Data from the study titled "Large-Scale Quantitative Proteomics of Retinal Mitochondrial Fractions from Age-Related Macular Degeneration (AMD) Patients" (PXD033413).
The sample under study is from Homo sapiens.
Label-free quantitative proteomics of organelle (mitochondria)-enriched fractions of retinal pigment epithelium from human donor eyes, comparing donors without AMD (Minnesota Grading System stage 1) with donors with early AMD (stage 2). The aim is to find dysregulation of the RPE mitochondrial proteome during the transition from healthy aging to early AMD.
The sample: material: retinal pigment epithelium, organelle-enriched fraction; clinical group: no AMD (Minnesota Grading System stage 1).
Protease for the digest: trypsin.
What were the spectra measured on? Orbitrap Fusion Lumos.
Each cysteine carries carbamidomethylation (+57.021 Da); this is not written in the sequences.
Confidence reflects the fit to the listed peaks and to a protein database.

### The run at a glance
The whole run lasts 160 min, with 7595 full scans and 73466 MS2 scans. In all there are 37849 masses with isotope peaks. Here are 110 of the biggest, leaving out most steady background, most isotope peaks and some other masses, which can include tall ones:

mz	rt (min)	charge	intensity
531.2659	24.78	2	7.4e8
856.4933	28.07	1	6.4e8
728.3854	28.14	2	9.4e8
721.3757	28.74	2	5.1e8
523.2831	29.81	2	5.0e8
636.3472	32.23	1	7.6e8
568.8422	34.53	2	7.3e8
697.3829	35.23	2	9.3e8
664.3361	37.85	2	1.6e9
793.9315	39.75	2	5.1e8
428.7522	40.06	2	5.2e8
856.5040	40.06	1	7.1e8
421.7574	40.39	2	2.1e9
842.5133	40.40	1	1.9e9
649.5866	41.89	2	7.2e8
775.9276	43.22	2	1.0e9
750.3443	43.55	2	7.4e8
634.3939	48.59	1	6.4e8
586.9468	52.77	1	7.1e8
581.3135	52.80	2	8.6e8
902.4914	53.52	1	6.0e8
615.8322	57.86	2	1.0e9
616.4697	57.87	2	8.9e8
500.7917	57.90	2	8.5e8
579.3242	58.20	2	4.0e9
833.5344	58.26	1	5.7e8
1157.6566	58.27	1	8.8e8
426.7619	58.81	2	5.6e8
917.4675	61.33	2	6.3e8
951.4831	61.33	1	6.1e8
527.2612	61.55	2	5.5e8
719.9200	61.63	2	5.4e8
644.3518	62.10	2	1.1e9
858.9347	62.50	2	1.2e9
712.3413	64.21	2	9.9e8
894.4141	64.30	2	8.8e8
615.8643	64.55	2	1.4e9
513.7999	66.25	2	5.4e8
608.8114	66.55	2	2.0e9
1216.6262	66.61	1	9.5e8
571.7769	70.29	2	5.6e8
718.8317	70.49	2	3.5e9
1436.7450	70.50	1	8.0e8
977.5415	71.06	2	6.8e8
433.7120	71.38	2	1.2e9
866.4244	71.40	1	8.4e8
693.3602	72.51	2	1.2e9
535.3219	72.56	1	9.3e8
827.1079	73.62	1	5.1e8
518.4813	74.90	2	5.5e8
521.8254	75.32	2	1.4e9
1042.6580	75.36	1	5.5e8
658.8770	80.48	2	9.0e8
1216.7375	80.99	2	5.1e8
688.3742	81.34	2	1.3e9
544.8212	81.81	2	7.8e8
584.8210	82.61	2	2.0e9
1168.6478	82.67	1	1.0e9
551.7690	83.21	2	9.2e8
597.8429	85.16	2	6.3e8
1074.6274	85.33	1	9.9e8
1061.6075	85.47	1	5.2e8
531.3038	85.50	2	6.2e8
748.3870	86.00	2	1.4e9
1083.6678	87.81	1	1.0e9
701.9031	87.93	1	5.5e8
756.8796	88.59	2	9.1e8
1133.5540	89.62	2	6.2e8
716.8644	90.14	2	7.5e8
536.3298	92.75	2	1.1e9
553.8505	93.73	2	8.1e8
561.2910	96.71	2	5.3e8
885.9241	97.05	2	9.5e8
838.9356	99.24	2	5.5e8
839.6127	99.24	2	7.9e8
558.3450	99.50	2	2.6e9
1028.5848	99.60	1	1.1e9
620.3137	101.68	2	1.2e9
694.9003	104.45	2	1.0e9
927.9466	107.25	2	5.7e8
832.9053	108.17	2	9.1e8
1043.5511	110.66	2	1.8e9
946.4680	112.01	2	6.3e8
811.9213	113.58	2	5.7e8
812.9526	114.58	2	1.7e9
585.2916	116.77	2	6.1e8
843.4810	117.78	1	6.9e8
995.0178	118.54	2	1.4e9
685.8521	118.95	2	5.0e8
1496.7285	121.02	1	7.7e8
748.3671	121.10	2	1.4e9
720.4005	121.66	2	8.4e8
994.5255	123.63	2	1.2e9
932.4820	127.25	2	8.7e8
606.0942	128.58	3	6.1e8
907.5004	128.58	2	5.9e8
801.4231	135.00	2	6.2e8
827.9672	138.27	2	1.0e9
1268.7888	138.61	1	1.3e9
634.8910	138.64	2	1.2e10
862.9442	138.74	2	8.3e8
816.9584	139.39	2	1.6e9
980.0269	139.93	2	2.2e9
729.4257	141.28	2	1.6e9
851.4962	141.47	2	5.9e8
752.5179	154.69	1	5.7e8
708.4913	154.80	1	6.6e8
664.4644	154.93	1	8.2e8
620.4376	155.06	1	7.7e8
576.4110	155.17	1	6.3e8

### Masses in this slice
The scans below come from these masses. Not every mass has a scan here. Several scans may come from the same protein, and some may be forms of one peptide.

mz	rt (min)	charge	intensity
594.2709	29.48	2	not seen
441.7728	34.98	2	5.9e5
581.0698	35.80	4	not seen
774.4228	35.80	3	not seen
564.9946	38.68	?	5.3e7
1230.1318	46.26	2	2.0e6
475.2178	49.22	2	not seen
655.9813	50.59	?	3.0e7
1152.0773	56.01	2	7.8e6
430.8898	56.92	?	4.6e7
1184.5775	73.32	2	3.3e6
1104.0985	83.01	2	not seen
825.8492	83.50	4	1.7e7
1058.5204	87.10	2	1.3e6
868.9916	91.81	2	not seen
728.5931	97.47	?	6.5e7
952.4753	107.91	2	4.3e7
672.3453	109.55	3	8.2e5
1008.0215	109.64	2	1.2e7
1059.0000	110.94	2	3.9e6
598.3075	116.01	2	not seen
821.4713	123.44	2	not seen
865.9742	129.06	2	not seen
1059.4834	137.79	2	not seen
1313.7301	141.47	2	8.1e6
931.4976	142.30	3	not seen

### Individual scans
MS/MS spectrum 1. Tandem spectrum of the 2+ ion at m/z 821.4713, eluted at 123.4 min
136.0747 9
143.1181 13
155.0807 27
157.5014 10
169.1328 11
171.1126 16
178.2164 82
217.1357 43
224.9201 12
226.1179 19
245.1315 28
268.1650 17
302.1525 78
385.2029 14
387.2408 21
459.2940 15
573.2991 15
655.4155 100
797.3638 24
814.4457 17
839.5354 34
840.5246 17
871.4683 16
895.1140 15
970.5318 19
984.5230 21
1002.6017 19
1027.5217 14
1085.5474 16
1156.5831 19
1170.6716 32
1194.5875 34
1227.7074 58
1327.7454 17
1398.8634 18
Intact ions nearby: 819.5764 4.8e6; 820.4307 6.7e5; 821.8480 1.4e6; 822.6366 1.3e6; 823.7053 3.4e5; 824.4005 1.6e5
Likeliest peptide: IMGIGPAYAIPVALQK
Confidence in the match: 99%
From: 3-ketoacyl-CoA thiolase, peroxisomal (ACAA1, P09110)
Ions assigned:
* 459.2940 = y4
* 655.4155 = y6
* 839.5354 = y8
* 1002.6017 = y9
* 1170.6716 = y11
* 1227.7074 = y12
* 245.1315 = b2
* 302.1525 = b3
* 217.1357 = a2
* 143.1181 = int(GI-CO)
* 155.0807 = int(GP)
* 171.1126 = int(GI)
* 226.1179 = int(GPA)
* 268.1650 = int(IGP)
* 136.0747 = imm. Y

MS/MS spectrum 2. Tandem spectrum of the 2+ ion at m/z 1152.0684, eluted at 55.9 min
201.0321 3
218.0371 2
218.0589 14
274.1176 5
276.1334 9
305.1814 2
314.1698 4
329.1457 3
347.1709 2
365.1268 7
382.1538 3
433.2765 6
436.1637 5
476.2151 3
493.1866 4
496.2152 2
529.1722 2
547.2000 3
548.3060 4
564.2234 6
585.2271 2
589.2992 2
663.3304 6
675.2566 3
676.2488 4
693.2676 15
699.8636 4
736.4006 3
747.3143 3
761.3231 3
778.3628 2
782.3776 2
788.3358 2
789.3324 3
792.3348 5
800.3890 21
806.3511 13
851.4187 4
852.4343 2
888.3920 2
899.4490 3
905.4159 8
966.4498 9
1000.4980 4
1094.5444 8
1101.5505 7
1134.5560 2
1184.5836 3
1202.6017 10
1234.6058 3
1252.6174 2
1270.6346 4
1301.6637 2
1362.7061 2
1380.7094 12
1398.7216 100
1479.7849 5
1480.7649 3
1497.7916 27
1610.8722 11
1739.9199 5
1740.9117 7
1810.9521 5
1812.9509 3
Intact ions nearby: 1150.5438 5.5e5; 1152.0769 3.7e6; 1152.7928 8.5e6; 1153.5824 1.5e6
Likeliest peptide: GCFQAEIVPVTTTVHDDKGTK
Confidence in the match: 99%
From: 3-ketoacyl-CoA thiolase, peroxisomal (ACAA1, P09110)
Ions assigned:
* 305.1814 = y3
* 433.2765 = y4
* 548.3060 = y5
* 663.3304 = y6
* 800.3890 = y7
* 899.4490 = y8
* 1000.4980 = y9
* 1301.6637 = y12
* 1398.7216 = y13
* 699.8636 = y13++
* 1497.7916 = y14
* 1610.8722 = y15
* 1739.9199 = y16
* 1810.9521 = y17
* 218.0589 = b2
* 365.1268 = b3
* 493.1866 = b4
* 564.2234 = b5
* 693.2676 = b6
* 806.3511 = b7
* 905.4159 = b8
* 782.3776 = y7-H2O
* 1380.7094 = y13-H2O
* 1479.7849 = y14-H2O
* 1480.7649 = y14-NH3
* 547.2000 = b5-NH3
* 675.2566 = b6-H2O
* 788.3358 = b7-H2O
* 888.3920 = b8-NH3
* 1184.5836 = b11-H2O
* 276.1334 = int(FQ)
* 314.1698 = int(AEI)
* 329.1457 = int(QAE)
* 347.1709 = int(FQA)
* 436.1637 = int(CFQ)
* 476.2151 = int(FQAE)
* 496.2152 = int(HDDK)
* 1740.9117 = y16 13C

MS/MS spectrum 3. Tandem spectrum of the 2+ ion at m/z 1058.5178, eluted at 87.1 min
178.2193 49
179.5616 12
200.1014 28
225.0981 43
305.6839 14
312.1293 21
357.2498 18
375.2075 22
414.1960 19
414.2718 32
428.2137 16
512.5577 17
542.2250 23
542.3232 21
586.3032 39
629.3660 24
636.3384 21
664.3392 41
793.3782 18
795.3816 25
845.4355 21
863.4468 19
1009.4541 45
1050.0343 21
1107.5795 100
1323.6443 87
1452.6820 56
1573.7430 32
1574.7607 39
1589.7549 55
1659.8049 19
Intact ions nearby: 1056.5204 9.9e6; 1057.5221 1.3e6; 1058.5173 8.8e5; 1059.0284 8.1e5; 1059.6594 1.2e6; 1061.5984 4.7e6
Likeliest peptide: GAALDVHESEPFSFSQGPLK
Confidence in the match: 99%
From: C-terminal-binding protein 1 (CTBP1, Q13363)
Ions assigned:
* 357.2498 = y3
* 414.2718 = y4
* 542.3232 = y5
* 629.3660 = y6
* 863.4468 = y8
* 1107.5795 = y10
* 1323.6443 = y12
* 1452.6820 = y13
* 1589.7549 = y14
* 795.3816 = y14++
* 200.1014 = b3
* 428.2137 = b5
* 664.3392 = b7
* 793.3782 = b8
* 1009.4541 = b10
* 845.4355 = y8-H2O

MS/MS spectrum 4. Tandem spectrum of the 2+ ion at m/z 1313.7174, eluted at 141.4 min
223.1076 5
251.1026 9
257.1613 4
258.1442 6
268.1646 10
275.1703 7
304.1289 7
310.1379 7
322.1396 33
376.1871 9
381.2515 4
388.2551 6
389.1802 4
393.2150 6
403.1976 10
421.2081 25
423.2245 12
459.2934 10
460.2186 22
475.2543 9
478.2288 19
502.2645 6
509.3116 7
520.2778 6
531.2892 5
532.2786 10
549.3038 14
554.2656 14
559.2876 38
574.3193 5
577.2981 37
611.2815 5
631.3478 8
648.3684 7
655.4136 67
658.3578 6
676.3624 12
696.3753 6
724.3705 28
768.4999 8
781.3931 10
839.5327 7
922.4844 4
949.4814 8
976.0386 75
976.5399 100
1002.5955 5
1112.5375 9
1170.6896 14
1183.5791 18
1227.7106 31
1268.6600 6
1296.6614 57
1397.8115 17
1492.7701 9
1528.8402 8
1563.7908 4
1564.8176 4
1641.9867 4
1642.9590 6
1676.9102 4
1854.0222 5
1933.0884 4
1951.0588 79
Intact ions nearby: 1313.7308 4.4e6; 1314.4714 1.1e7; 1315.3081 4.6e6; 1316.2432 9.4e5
Against scan 1, the neutral mass is about 984.49 Da heavier. Recurring here: scan 1's y4, y6, y8, y9, y11 and y12.
Likeliest peptide: SYAVVGVPPDIMGIGPAYAIPVALQK
Confidence in the match: 99%
From: 3-ketoacyl-CoA thiolase, peroxisomal (ACAA1, P09110)
Ions assigned:
* 275.1703 = y2
* 388.2551 = y3
* 459.2934 = y4
* 655.4136 = y6
* 768.4999 = y7
* 839.5327 = y8
* 1002.5955 = y9
* 1170.6896 = y11
* 1227.7106 = y12
* 1397.8115 = y14
* 1528.8402 = y15
* 1854.0222 = y18
* 1951.0588 = y19
* 976.0386 = y19++
* 251.1026 = b2
* 322.1396 = b3
* 421.2081 = b4
* 520.2778 = b5
* 577.2981 = b6
* 676.3624 = b7
* 257.1613 = y2-H2O
* 258.1442 = y2-NH3
* 304.1289 = b3-H2O
* 403.1976 = b4-H2O
* 502.2645 = b5-H2O
* 559.2876 = b6-H2O
* 658.3578 = b7-H2O
* 223.1076 = a2
* 393.2150 = a4
* 549.3038 = a6
* 648.3684 = a7
* 268.1646 = int(IGP)
* 310.1379 = int(PPD)
* 381.2515 = int(AIPV)
* 389.1802 = int(GPAY)
* 423.2245 = int(PPDI)
* 509.3116 = int(PVALQ)
* 554.2656 = int(PPDIM)
* 611.2815 = int(PPDIMG)
* 976.5399 = y19++ 13C

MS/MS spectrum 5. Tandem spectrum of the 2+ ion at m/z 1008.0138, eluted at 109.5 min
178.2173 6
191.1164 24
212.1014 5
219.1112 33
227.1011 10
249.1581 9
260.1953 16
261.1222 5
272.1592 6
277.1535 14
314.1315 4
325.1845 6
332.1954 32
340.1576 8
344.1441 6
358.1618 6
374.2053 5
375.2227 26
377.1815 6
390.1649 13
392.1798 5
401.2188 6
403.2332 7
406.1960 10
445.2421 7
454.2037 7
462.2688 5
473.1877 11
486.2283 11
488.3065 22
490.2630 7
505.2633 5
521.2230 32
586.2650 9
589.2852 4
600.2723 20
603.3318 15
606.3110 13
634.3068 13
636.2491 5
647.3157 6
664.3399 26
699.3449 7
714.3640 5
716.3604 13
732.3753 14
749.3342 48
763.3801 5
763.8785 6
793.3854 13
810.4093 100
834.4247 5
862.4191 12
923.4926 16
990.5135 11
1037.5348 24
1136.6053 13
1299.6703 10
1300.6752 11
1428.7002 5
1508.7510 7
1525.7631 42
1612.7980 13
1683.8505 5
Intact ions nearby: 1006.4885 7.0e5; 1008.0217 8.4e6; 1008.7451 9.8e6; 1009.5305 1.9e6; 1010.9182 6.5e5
Likeliest peptide: AFLASPEYVNLPINGNGKQ(-17.03)
Confidence in the match: 55%
Not ruled out: AFLASPEYVNLPINGN(-17.03)GKQ (15%)
From: Glutathione S-transferase P (GSTP1, P09211), if the peptide is right
Ions assigned for the leading candidate:
* 486.2283 = y5
* 600.2723 = y6
* 810.4093 = y8
* 923.4926 = y9
* 1037.5348 = y10
* 1136.6053 = y11
* 1299.6703 = y12
* 1428.7002 = y13
* 1525.7631 = y14
* 763.3801 = y14++
* 1612.7980 = y15
* 1683.8505 = y16
* 219.1112 = b2
* 332.1954 = b3
* 403.2332 = b4
* 490.2630 = b5
* 716.3604 = b7
* 793.3854 = y8-NH3
* 1508.7510 = y14-NH3
* 191.1164 = a2
* 462.2688 = a5
* 227.1011 = int(PE)
* 272.1592 = int(LAS)
* 314.1315 = int(SPE)
* 325.1845 = int(NLP)
* 377.1815 = int(YVN)
* 390.1649 = int(PEY)
* 392.1798 = int(EYV)
* 763.8785 = y14++ 13C
* 1300.6752 = y12 13C

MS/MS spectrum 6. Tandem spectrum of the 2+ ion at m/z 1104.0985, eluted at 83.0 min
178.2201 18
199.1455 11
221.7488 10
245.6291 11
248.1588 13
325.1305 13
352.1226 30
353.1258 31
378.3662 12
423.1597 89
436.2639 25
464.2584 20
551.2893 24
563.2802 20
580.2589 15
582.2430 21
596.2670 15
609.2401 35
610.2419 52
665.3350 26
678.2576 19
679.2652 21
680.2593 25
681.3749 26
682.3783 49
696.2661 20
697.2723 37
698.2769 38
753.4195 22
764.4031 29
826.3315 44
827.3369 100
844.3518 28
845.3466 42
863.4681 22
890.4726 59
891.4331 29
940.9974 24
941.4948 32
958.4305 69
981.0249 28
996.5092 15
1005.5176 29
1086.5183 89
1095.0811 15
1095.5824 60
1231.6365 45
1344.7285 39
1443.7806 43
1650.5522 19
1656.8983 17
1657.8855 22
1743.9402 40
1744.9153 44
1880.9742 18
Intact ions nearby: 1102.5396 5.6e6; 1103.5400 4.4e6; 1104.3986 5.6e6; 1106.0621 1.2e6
Likeliest peptide: VVQHSNVVINLIGRDWETK
Confidence in the match: 99%
From: NADH dehydrogenase [ubiquinone] 1 alpha subcomplex subunit 9, mitochondrial (NDUFA9, Q16795)
Ions assigned:
* 248.1588 = y2
* 563.2802 = y4
* 891.4331 = y7
* 1231.6365 = y10
* 1344.7285 = y11
* 1443.7806 = y12
* 1656.8983 = y14
* 1743.9402 = y15
* 1880.9742 = y16
* 940.9974 = y16++
* 199.1455 = b2
* 464.2584 = b4
* 551.2893 = b5
* 665.3350 = b6
* 764.4031 = b7
* 863.4681 = b8
* 996.5092 = y17-NH3++
* 436.2639 = a4
* 1095.0811 = p-H2O++
* 1095.5824 = p-NH3++
* 941.4948 = y16++ 13C

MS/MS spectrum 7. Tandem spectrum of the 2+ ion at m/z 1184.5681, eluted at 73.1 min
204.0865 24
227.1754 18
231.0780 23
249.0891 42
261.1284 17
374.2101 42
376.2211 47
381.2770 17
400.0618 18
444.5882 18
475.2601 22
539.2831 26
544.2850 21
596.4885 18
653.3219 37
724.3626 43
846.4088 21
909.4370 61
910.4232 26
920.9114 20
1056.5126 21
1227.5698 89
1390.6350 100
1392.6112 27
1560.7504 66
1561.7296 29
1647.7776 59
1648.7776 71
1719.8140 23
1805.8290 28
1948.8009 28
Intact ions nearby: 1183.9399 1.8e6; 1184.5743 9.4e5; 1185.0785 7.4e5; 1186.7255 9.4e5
Likeliest peptide: unknown
Part of the spectrum fits: IIM(+15.99)TSSASGIYGNFGQANYSAAK, charge 2, m/z 1184.07; its peaks: b2 227.1754, b3 374.2101, y4 376.2211, b4 475.2601, y5 539.2831, y6 653.3219, y7 724.3626, y9 909.4370, y10 1056.5126, y12 1227.5698, y13 1390.6350, y15 1560.7504, y16 1647.7776

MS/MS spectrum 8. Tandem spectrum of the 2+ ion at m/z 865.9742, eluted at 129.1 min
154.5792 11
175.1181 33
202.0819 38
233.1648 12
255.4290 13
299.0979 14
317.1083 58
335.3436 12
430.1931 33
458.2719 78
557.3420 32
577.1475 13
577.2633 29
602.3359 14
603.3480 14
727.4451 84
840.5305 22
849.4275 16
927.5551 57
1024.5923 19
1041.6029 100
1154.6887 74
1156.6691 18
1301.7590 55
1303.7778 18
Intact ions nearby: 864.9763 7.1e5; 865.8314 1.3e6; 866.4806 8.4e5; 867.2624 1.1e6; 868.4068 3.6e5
Likeliest peptide: NSDLFINSIGIVPSVR
Confidence in the match: 99%
From: Prenylcysteine oxidase 1 (PCYOX1, Q9UHG3)
Ions assigned:
* 175.1181 = y1
* 458.2719 = y4
* 557.3420 = y5
* 727.4451 = y7
* 840.5305 = y8
* 927.5551 = y9
* 1041.6029 = y10
* 1154.6887 = y11
* 1301.7590 = y12
* 202.0819 = b2
* 317.1083 = b3
* 430.1931 = b4
* 577.2633 = b5
* 299.0979 = b3-H2O

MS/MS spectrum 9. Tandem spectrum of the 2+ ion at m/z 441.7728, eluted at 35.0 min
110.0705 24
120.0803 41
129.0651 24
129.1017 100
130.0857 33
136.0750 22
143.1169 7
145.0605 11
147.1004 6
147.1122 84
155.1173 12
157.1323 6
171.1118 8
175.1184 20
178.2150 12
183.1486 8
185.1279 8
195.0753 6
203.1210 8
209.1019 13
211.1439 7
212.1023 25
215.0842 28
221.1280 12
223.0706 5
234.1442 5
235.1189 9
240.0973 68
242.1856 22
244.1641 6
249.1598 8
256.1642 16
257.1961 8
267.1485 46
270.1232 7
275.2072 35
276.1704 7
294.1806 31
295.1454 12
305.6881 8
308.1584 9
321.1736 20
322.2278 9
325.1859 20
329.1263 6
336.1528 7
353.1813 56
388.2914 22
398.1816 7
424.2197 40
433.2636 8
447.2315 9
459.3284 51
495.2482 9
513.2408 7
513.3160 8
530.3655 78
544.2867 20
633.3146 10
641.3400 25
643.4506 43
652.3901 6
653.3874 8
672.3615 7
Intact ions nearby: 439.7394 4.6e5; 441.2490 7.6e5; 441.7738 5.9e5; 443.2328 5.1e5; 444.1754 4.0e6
Likeliest peptide: (-17.03)-QQLALAKK
Confidence in the match: 35%
Not ruled out: (-17.03)-QQALLAKK (10%)
Ions assigned for the leading candidate:
* 147.1122 = y1
* 275.2072 = y2
* 459.3284 = y4
* 530.3655 = y5
* 643.4506 = y6
* 322.2278 = y6++
* 240.0973 = b2
* 353.1813 = b3
* 424.2197 = b4
* 129.1017 = y1-H2O
* 130.0857 = y1-NH3
* 257.1961 = y2-H2O
* 223.0706 = b2-NH3
* 336.1528 = b3-NH3
* 212.1023 = a2
* 325.1859 = a3
* 433.2636 = p-NH3++
* 157.1323 = int(LA-CO)
* 185.1279 = int(LA)
* 256.1642 = int(ALA)

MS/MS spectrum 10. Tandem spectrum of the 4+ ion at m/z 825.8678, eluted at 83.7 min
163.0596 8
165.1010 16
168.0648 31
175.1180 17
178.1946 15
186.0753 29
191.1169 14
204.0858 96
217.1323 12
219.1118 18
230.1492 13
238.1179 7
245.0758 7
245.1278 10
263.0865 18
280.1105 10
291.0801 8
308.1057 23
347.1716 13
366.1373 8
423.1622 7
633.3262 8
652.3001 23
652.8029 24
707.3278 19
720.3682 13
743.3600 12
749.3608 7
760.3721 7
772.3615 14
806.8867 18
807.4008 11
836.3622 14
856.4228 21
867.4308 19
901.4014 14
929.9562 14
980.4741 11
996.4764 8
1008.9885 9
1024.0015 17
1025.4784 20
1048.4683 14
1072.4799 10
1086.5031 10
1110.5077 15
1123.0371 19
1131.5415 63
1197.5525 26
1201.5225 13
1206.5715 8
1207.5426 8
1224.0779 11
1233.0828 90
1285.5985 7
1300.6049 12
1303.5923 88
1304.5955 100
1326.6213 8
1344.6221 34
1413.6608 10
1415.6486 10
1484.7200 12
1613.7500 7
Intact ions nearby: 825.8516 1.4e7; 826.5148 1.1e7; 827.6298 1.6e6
Likeliest peptide: TNSTFVQALVEHVKEECDR carrying about 1038 Da of N-glycan of unsettled composition
Confidence in the match: 90%
From: Prosaposin (PSAP, P07602)
Ions assigned:
* 175.1180 = y1
* 836.3622 = y6
* 1072.4799 = y8
* 1201.5225 = y9
* 1300.6049 = y10
* 1413.6608 = y11
* 1484.7200 = y12
* 806.8867 = y13++
* 856.4228 = y14++
* 929.9562 = y15++
* 980.4741 = y16++
* 1024.0015 = y17++
* 760.3721 = b7-H2O
* 168.0648 = ox HexNAc-2H2O
* 186.0753 = ox HexNAc-H2O
* 204.0858 = ox HexNAc
* 366.1373 = ox HexHexNAc
* 1131.5415 = Y0++
* 1233.0828 = Y1++
* 1415.6486 = Y3++

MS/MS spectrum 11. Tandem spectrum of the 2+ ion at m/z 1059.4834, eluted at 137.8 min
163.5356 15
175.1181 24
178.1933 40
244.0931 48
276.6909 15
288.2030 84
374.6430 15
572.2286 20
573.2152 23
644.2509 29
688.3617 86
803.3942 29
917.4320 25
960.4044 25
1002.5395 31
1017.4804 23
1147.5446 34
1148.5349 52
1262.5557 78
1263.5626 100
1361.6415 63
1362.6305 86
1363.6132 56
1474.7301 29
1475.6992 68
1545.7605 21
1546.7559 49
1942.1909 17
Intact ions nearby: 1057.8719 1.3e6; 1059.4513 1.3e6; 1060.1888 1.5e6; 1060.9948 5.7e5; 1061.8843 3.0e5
Likeliest peptide: DQQ(+0.98)EAALVDMVNDGVEDLR
Confidence in the match: 35%
From: Glutathione S-transferase P (GSTP1, P09211), if the peptide is right
Ions assigned:
* 175.1181 = y1
* 288.2030 = y2
* 688.3617 = y6
* 803.3942 = y7
* 917.4320 = y8
* 1147.5446 = y10
* 1262.5557 = y11
* 1361.6415 = y12
* 1474.7301 = y13
* 1545.7605 = y14
* 244.0931 = b2
* 573.2152 = b5
* 644.2509 = b6
* 1263.5626 = y11 13C

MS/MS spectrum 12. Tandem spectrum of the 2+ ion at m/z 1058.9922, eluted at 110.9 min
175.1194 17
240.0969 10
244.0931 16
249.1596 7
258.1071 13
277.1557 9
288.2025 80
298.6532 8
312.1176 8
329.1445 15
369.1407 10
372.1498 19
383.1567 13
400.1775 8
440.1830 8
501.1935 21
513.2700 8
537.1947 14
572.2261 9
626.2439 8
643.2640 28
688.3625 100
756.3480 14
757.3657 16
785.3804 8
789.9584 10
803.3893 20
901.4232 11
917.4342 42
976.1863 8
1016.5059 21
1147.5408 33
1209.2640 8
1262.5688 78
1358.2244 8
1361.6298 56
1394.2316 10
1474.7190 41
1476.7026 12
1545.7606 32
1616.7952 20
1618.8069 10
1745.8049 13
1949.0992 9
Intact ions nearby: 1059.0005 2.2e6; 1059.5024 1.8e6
Likeliest peptide: DQQEAALVDMVNDGVEDLR
Confidence in the match: 99%
From: Glutathione S-transferase P (GSTP1, P09211)
Ions assigned:
* 175.1194 = y1
* 288.2025 = y2
* 688.3625 = y6
* 803.3893 = y7
* 917.4342 = y8
* 1016.5059 = y9
* 1147.5408 = y10
* 1262.5688 = y11
* 1361.6298 = y12
* 1474.7190 = y13
* 1545.7606 = y14
* 1616.7952 = y15
* 244.0931 = b2
* 372.1498 = b3
* 501.1935 = b4
* 572.2261 = b5
* 643.2640 = b6
* 756.3480 = b7
* 785.3804 = y7-H2O
* 626.2439 = b6-NH3
* 240.0969 = int(QE-H2O)
* 258.1071 = int(QE)
* 329.1445 = int(QEA)

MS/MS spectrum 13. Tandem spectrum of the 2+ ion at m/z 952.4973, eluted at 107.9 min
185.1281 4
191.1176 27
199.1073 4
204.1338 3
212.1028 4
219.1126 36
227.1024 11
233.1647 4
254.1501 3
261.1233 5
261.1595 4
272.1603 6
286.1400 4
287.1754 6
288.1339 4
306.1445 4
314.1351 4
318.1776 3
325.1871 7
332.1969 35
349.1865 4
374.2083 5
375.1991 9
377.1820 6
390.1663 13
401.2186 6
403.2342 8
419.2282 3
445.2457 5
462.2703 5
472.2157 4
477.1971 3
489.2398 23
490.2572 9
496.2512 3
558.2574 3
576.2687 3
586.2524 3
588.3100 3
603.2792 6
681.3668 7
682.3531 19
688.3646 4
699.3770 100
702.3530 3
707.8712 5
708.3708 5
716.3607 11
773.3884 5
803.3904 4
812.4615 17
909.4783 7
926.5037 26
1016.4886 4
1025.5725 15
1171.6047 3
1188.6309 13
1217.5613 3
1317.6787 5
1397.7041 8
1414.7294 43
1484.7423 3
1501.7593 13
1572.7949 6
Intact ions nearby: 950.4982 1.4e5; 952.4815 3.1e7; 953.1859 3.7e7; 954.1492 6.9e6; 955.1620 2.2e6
Likeliest peptide: AFLASPEYVNLPINGNGK
Confidence in the match: 99%
From: Glutathione S-transferase P (GSTP1, P09211)
Ions assigned:
* 204.1338 = y2
* 318.1776 = y3
* 375.1991 = y4
* 489.2398 = y5
* 699.3770 = y7
* 812.4615 = y8
* 926.5037 = y9
* 1025.5725 = y10
* 1188.6309 = y11
* 1317.6787 = y12
* 1414.7294 = y13
* 707.8712 = y13++
* 1501.7593 = y14
* 1572.7949 = y15
* 219.1126 = b2
* 332.1969 = b3
* 403.2342 = b4
* 716.3607 = b7
* 472.2157 = y5-NH3
* 682.3531 = y7-NH3
* 909.4783 = y9-NH3
* 1171.6047 = y11-NH3
* 1397.7041 = y13-NH3
* 1484.7423 = y14-NH3
* 191.1176 = a2
* 688.3646 = a7
* 185.1281 = int(LA)
* 199.1073 = int(PE-CO)
* 227.1024 = int(PE)
* 233.1647 = int(FL-CO)
* 254.1501 = int(LAS-H2O)
* 261.1595 = int(FL)
* 272.1603 = int(LAS)
* 314.1351 = int(SPE)
* 325.1871 = int(NLP)
* 377.1820 = int(YVN)
* 390.1663 = int(PEY)
* 419.2282 = int(FLAS)
* 477.1971 = int(SPEY)
* 496.2512 = int(PINGN)
* 603.2792 = int(PEYVN)
* 708.3708 = y13++ 13C
Likely interfering peptide: GDLIILDHDTGEQVMNSGWANGINER, charge 3, m/z 952.12; its peaks: b3 286.1400, y5 588.3100, y6 702.3530, y7 773.3884, y9 1016.4886, y11 1217.5613

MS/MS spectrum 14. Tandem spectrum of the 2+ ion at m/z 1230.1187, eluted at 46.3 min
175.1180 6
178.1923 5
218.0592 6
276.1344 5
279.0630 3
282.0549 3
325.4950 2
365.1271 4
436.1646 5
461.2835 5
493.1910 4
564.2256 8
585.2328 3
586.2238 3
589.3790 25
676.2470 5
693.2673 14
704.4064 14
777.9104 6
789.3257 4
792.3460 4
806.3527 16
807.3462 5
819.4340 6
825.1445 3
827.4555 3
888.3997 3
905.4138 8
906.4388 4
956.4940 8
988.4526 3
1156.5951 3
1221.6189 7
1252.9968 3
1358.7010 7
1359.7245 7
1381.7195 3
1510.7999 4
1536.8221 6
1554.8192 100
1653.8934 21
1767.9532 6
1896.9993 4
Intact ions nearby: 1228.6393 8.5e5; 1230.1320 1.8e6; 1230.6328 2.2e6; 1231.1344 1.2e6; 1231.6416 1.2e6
Relative to scan 2, the neutral mass is about 156.10 Da heavier. The peaks in common include scan 2's b2, b3, b4, b5, b6, b7 and b8. Moved by the same mass: that scan's y3 to 461.2835 (y4 here), y4 to 589.3790 (y5 here), y5 to 704.4064 (y6 here), y6 to 819.4340 (y7 here), y7 to 956.4940 (y8 here).
Likeliest peptide: GCFQAEIVPVTTTVHDDKGTKR
Confidence in the match: 99%
From: 3-ketoacyl-CoA thiolase, peroxisomal (ACAA1, P09110)
Ions assigned:
* 175.1180 = y1
* 461.2835 = y4
* 589.3790 = y5
* 704.4064 = y6
* 819.4340 = y7
* 956.4940 = y8
* 1156.5951 = y10
* 1358.7010 = y12
* 1554.8192 = y14
* 777.9104 = y14++
* 1653.8934 = y15
* 827.4555 = y15++
* 218.0592 = b2
* 365.1271 = b3
* 493.1910 = b4
* 564.2256 = b5
* 693.2673 = b6
* 806.3527 = b7
* 905.4138 = b8
* 1536.8221 = y14-H2O
* 676.2470 = b6-NH3
* 789.3257 = b7-NH3
* 888.3997 = b8-NH3
* 1221.6189 = p-NH3++
* 276.1344 = int(FQ)
* 436.1646 = int(CFQ)

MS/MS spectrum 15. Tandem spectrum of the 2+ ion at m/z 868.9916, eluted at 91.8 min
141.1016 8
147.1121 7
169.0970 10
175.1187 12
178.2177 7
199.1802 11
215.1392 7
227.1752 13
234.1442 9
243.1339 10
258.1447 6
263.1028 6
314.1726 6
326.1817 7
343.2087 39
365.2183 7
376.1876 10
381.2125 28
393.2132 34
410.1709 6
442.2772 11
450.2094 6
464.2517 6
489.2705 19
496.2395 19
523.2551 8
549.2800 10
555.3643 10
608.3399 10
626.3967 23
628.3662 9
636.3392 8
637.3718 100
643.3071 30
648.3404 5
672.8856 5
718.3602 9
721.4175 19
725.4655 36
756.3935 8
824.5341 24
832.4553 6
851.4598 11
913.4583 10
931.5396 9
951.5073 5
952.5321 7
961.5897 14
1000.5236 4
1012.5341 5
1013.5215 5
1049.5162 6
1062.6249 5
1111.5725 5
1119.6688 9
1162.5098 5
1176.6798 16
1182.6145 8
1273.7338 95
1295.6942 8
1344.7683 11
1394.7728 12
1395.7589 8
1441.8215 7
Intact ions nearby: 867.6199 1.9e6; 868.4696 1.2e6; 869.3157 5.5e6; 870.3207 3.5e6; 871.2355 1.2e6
Likeliest peptide: (-17.03)-QLAPAPGGTHVVALVPAR
Confidence in the match: 99%
From: WD repeat-containing protein 81 (WDR81, Q562E7)
Ions assigned:
* 175.1187 = y1
* 343.2087 = y3
* 442.2772 = y4
* 555.3643 = y5
* 626.3967 = y6
* 725.4655 = y7
* 824.5341 = y8
* 961.5897 = y9
* 1062.6249 = y10
* 1119.6688 = y11
* 1176.6798 = y12
* 1273.7338 = y13
* 637.3718 = y13++
* 1344.7683 = y14
* 672.8856 = y14++
* 1441.8215 = y15
* 721.4175 = y15++
* 393.2132 = b4
* 464.2517 = b5
* 913.4583 = b10
* 1012.5341 = b11
* 1111.5725 = b12
* 1182.6145 = b13
* 1295.6942 = b14
* 1394.7728 = b15
* 326.1817 = y3-NH3
* 628.3662 = y13-H2O++
* 376.1876 = b4-NH3
* 365.2183 = a4
* 141.1016 = int(AP-CO)
* 169.0970 = int(AP)
* 450.2094 = int(PGGTH)
* 549.2800 = int(PGGTHV)

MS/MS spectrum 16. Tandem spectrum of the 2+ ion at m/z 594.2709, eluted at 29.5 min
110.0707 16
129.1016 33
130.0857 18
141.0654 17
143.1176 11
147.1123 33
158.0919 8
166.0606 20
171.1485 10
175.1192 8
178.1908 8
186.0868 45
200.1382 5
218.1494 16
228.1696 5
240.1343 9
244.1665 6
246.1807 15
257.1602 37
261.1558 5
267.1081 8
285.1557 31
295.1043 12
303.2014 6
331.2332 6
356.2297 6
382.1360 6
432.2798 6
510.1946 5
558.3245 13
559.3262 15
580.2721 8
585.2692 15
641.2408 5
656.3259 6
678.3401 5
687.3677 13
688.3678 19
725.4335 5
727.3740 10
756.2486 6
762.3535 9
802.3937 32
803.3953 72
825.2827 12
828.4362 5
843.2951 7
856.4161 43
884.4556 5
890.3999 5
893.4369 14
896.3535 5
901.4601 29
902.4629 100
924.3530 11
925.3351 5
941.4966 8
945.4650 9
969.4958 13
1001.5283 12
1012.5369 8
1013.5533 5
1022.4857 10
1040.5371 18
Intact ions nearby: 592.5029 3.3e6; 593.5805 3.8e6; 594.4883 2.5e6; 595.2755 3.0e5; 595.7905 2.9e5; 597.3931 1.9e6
Likeliest peptide: (+27.99)-HESQMDSVVK
Confidence in the match: 85%
From: Receptor expression-enhancing protein 5 (REEP5, Q00765)
Ions assigned:
* 147.1123 = y1
* 246.1807 = y2
* 432.2798 = y4
* 678.3401 = y6
* 893.4369 = y8
* 1022.4857 = y9
* 166.0606 = b1
* 295.1043 = b2
* 382.1360 = b3
* 510.1946 = b4
* 641.2408 = b5
* 756.2486 = b6
* 843.2951 = b7
* 129.1016 = y1-H2O
* 130.0857 = y1-NH3
* 228.1696 = y2-H2O
* 825.2827 = b7-H2O
* 924.3530 = b8-H2O
* 925.3351 = b8-NH3
* 267.1081 = a2
* 585.2692 = p-H2O++
* 110.0707 = imm. H

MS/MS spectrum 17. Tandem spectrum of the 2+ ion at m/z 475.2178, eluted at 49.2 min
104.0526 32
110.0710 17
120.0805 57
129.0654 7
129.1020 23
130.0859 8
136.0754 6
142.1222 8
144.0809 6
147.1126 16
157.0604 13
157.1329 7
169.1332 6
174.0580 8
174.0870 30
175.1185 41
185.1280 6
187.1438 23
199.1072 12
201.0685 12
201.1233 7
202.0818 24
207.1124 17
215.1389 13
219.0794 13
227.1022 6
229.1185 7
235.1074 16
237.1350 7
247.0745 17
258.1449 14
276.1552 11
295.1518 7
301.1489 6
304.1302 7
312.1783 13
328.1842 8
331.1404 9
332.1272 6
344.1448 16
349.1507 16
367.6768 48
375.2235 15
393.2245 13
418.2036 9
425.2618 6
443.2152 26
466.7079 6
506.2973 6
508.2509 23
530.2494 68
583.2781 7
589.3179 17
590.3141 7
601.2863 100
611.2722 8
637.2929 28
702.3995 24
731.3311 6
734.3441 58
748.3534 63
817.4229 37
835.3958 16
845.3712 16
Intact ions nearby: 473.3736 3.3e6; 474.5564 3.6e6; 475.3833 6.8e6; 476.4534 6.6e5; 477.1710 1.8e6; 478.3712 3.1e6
Likeliest peptide: NSFASMHR
Confidence in the match: 99%
From: NADH dehydrogenase [ubiquinone] 1 alpha subcomplex subunit 9, mitochondrial (NDUFA9, Q16795)
Ions assigned:
* 175.1185 = y1
* 312.1783 = y2
* 443.2152 = y3
* 530.2494 = y4
* 601.2863 = y5
* 301.1489 = y5++
* 748.3534 = y6
* 835.3958 = y7
* 202.0818 = b2
* 349.1507 = b3
* 295.1518 = y2-NH3
* 583.2781 = y5-H2O
* 731.3311 = y6-NH3
* 331.1404 = b3-H2O
* 332.1272 = b3-NH3
* 174.0870 = a2
* 466.7079 = p-NH3++
* 201.0685 = int(SM-H2O)
* 207.1124 = int(SF-CO)
* 219.0794 = int(SM)
* 235.1074 = int(SF)
* 104.0526 = imm. M
* 110.0710 = imm. H
* 120.0805 = imm. F

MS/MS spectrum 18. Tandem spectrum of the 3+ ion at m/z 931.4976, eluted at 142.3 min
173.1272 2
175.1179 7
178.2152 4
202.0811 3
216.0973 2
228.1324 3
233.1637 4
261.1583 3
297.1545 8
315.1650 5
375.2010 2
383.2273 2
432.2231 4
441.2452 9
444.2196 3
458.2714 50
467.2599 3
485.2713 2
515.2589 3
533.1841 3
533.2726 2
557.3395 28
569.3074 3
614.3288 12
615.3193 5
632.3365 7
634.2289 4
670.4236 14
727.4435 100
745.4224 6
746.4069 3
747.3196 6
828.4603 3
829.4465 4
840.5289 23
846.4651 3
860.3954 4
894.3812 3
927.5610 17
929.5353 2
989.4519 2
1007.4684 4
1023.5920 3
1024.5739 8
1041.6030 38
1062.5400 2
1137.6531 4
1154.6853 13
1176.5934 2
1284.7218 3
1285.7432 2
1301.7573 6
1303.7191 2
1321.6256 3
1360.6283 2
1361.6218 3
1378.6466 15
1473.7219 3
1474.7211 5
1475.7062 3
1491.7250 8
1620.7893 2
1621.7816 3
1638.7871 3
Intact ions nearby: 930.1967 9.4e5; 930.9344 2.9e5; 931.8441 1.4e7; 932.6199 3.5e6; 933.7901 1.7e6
Relative to scan 8, the neutral mass is about 1061.54 Da heavier. The peaks in common include scan 8's y4, y5, y7, y8, y9, y10, y11 and y12. Moved by the same mass: that scan's b3 to 1378.6466 (b13 here), b4 to 1491.7250 (b14 here), b5 to 1638.7871 (b15 here).
Likeliest peptide: FGLNTVLTTDNSDLFINSIGIVPSVR
Confidence in the match: 99%
From: Prenylcysteine oxidase 1 (PCYOX1, Q9UHG3)
Ions assigned:
* 175.1179 = y1
* 458.2714 = y4
* 557.3395 = y5
* 670.4236 = y6
* 727.4435 = y7
* 840.5289 = y8
* 927.5610 = y9
* 1041.6030 = y10
* 1154.6853 = y11
* 1301.7573 = y12
* 432.2231 = b4
* 533.2726 = b5
* 632.3365 = b6
* 745.4224 = b7
* 846.4651 = b8
* 1062.5400 = b10
* 1176.5934 = b11
* 1378.6466 = b13
* 1491.7250 = b14
* 1638.7871 = b15
* 441.2452 = y4-NH3
* 1023.5920 = y10-H2O
* 1024.5739 = y10-NH3
* 1137.6531 = y11-NH3
* 1284.7218 = y12-NH3
* 515.2589 = b5-H2O
* 614.3288 = b6-H2O
* 828.4603 = b8-H2O
* 829.4465 = b8-NH3
* 1360.6283 = b13-H2O
* 1361.6218 = b13-NH3
* 1473.7219 = b14-H2O
* 1620.7893 = b15-H2O
* 1621.7816 = b15-NH3
* 202.0811 = int(NS)
* 216.0973 = int(NT)
* 228.1324 = int(LN)
* 233.1637 = int(LF-CO)
* 261.1583 = int(LF)
* 297.1545 = int(NTV-H2O)
* 315.1650 = int(NTV)
* 375.2010 = int(FIN)
* 383.2273 = int(VPSV)

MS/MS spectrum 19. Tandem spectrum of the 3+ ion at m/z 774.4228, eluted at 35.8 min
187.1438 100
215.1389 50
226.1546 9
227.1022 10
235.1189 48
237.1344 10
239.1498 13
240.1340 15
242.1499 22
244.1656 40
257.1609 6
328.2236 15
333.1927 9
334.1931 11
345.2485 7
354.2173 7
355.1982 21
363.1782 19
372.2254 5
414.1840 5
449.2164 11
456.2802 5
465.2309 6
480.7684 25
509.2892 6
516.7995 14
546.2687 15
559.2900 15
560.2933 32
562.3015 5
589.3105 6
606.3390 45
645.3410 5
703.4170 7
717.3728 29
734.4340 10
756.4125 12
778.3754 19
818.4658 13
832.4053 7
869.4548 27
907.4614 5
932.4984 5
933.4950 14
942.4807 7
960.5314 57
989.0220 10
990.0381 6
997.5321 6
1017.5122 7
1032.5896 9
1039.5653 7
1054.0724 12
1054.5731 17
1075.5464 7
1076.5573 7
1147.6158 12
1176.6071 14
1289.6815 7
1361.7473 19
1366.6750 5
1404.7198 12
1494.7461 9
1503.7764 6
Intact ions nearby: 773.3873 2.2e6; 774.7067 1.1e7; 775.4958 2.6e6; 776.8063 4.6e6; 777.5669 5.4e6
Likeliest peptide: TLLQKPHVDITDPEKPHQPK
Confidence in the match: 99%
From: Isoform 2 of NADH dehydrogenase [ubiquinone] flavoprotein 3, mitochondrial (NDUFV3, P56181-2)
Ions assigned:
* 244.1656 = y2
* 372.2254 = y3
* 509.2892 = y4
* 606.3390 = y5
* 734.4340 = y6
* 960.5314 = y8
* 480.7684 = y8++
* 1075.5464 = y9
* 1176.6071 = y10
* 1289.6815 = y11
* 645.3410 = y11++
* 1404.7198 = y12
* 1503.7764 = y13
* 869.4548 = y15++
* 933.4950 = y16++
* 997.5321 = y17++
* 1054.0724 = y18++
* 215.1389 = b2
* 328.2236 = b3
* 456.2802 = b4
* 1032.5896 = b9
* 516.7995 = b9++
* 1361.7473 = b12
* 1039.5653 = b18++
* 226.1546 = y2-H2O
* 354.2173 = y3-H2O
* 355.1982 = y3-NH3
* 589.3105 = y5-NH3
* 989.0220 = y17-NH3++
* 187.1438 = a2
* 227.1022 = int(PE)
* 235.1189 = int(PH)
* 237.1344 = int(HV)
* 242.1499 = int(LQ)
* 257.1609 = int(QK)
* 363.1782 = int(PHQ)
* 449.2164 = int(PHVD)
* 562.3015 = int(PHVDI)
* 717.3728 = int(PEKPHQ)
* 1054.5731 = y18++ 13C
* 1076.5573 = y9 13C

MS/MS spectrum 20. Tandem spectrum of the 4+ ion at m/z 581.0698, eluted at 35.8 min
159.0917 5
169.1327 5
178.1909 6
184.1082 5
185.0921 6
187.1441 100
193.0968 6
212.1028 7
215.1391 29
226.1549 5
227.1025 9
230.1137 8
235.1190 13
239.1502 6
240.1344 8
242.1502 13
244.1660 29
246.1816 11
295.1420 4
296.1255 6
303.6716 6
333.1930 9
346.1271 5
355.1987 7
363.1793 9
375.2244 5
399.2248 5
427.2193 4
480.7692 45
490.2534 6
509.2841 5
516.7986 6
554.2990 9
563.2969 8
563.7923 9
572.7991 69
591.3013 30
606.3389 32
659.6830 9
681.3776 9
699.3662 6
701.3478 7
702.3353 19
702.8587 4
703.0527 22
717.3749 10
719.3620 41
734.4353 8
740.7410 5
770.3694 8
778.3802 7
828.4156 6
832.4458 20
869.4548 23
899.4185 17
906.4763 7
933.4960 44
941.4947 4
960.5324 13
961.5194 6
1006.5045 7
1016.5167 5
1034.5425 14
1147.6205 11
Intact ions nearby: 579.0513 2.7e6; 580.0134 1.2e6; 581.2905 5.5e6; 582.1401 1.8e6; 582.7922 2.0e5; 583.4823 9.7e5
The same neutral mass as scan 19, at another charge and at about the same time. The peaks in common include that scan's y2, y4, y5, y6, y8, y8++, y15++ and y16++.
Likeliest peptide: TLLQKPHVDITDPEKPHQPK
Confidence in the match: 99%
From: Isoform 2 of NADH dehydrogenase [ubiquinone] flavoprotein 3, mitochondrial (NDUFV3, P56181-2)
Ions assigned:
* 244.1660 = y2
* 509.2841 = y4
* 606.3389 = y5
* 303.6716 = y5++
* 734.4353 = y6
* 960.5324 = y8
* 480.7692 = y8++
* 702.8587 = y12++
* 869.4548 = y15++
* 933.4960 = y16++
* 703.0527 = y18+++
* 740.7410 = y19+++
* 215.1391 = b2
* 516.7986 = b9++
* 681.3776 = b12++
* 226.1549 = y2-H2O
* 355.1987 = y3-NH3
* 187.1441 = a2
* 227.1025 = int(PE)
* 235.1190 = int(PH)
* 242.1502 = int(LQ)
* 363.1793 = int(PHQ)
* 427.2193 = int(ITDP)
* 717.3749 = int(PEKPHQ)

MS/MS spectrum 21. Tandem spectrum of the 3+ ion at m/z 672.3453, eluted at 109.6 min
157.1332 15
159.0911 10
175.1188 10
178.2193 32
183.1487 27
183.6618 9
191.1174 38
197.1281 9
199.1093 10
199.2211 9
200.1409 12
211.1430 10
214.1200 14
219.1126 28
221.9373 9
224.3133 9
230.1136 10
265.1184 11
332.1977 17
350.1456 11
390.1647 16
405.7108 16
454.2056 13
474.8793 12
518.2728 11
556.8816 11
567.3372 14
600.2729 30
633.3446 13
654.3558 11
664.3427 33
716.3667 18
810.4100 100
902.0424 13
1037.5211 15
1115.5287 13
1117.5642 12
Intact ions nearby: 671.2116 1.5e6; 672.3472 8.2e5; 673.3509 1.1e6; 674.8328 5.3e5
Likeliest peptide: AFLASPEYVNLPINGNGKQ(-17.03)
Confidence in the match: 20%
Not ruled out: AFLASPEYVNLPIN(-17.03)GNGKQ (10%); AFLASPEYVNLPINGN(-17.03)GKQ (10%)
From: Glutathione S-transferase P (GSTP1, P09211), if the peptide is right
Ions assigned for the leading candidate:
* 600.2729 = y6
* 810.4100 = y8
* 405.7108 = y8++
* 1037.5211 = y10
* 219.1126 = b2
* 332.1977 = b3
* 716.3667 = b7
* 191.1174 = a2
* 183.1487 = int(LP-CO)
* 211.1430 = int(LP)
* 214.1200 = int(VN)
* 390.1647 = int(PEY)

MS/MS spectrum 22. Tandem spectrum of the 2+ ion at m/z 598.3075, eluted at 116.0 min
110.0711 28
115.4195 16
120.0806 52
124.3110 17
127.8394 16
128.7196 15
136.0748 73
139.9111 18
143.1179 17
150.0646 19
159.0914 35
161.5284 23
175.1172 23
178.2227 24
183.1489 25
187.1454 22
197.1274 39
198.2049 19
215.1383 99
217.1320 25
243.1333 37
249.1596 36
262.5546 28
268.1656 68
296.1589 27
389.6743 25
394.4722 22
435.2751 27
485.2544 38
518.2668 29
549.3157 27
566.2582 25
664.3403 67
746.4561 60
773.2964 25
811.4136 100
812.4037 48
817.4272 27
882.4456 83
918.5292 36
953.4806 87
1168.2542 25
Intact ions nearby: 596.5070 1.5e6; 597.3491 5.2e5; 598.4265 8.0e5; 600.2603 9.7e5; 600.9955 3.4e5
Likeliest peptide: ELAAFDNLFR
Confidence in the match: 99%
From: Nyctalopin (NYX, Q9GZU5)
Ions assigned:
* 175.1172 = y1
* 435.2751 = y3
* 549.3157 = y4
* 664.3403 = y5
* 811.4136 = y6
* 882.4456 = y7
* 953.4806 = y8
* 243.1333 = b2
* 296.1589 = b3-H2O
* 215.1383 = a2
* 120.0806 = imm. F

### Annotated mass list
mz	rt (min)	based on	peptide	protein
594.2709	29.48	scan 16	(+27.99)-HESQMDSVVK	REEP5
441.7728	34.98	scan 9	(-17.03)-QQLALAKK (only a guess)	-
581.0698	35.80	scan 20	TLLQKPHVDITDPEKPHQPK	NDUFV3
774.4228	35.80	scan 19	TLLQKPHVDITDPEKPHQPK	NDUFV3
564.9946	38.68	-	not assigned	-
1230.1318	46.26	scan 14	GCFQAEIVPVTTTVHDDKGTKR	ACAA1
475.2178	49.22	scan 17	NSFASMHR	NDUFA9
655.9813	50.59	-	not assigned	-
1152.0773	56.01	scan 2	GCFQAEIVPVTTTVHDDKGTK	ACAA1
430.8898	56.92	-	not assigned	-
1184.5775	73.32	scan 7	not assigned	-
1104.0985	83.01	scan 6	VVQHSNVVINLIGRDWETK	NDUFA9
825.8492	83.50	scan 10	TNSTFVQALVEHVKEECDR, glycosylated (about 1038 Da of glycan, composition uncertain)	PSAP
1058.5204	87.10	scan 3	GAALDVHESEPFSFSQGPLK	CTBP1
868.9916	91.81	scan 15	(-17.03)-QLAPAPGGTHVVALVPAR	WDR81
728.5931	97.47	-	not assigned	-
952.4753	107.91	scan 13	AFLASPEYVNLPINGNGK	GSTP1
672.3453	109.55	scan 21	AFLASPEYVNLPINGNGKQ(-17.03) (only a guess)	GSTP1, if the peptide is right
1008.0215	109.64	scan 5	AFLASPEYVNLPINGNGKQ(-17.03) (uncertain)	GSTP1, if the peptide is right
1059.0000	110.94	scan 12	DQQEAALVDMVNDGVEDLR	GSTP1
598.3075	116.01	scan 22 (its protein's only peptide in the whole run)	ELAAFDNLFR	NYX (rests on one peptide)
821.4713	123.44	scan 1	IMGIGPAYAIPVALQK	ACAA1
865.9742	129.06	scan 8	NSDLFINSIGIVPSVR	PCYOX1
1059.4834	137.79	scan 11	DQQ(+0.98)EAALVDMVNDGVEDLR (only a guess)	GSTP1, if the peptide is right
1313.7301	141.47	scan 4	SYAVVGVPPDIMGIGPAYAIPVALQK	ACAA1
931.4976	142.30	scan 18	FGLNTVLTTDNSDLFINSIGIVPSVR	PCYOX1

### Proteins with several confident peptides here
- Scans 1, 2, 4 and 14: 4 peptides of 3-ketoacyl-CoA thiolase, peroxisomal (ACAA1, P09110). These scans cover residues 217-238 and 306-331 of its 424 residues.
- Scans 6 and 17: 2 peptides of NADH dehydrogenase [ubiquinone] 1 alpha subcomplex subunit 9, mitochondrial (NDUFA9, Q16795). These scans cover residues 119-137 and 215-222 of its 377 residues.
- Scans 8 and 18: 2 peptides of Prenylcysteine oxidase 1 (PCYOX1, Q9UHG3). These scans cover residues 365-390 of its 505 residues.
- Scans 12 and 13: 2 peptides of Glutathione S-transferase P (GSTP1, P09211). These scans cover residues 83-101 and 192-209 of its 210 residues. Scans 5, 11 and 21 may belong here too.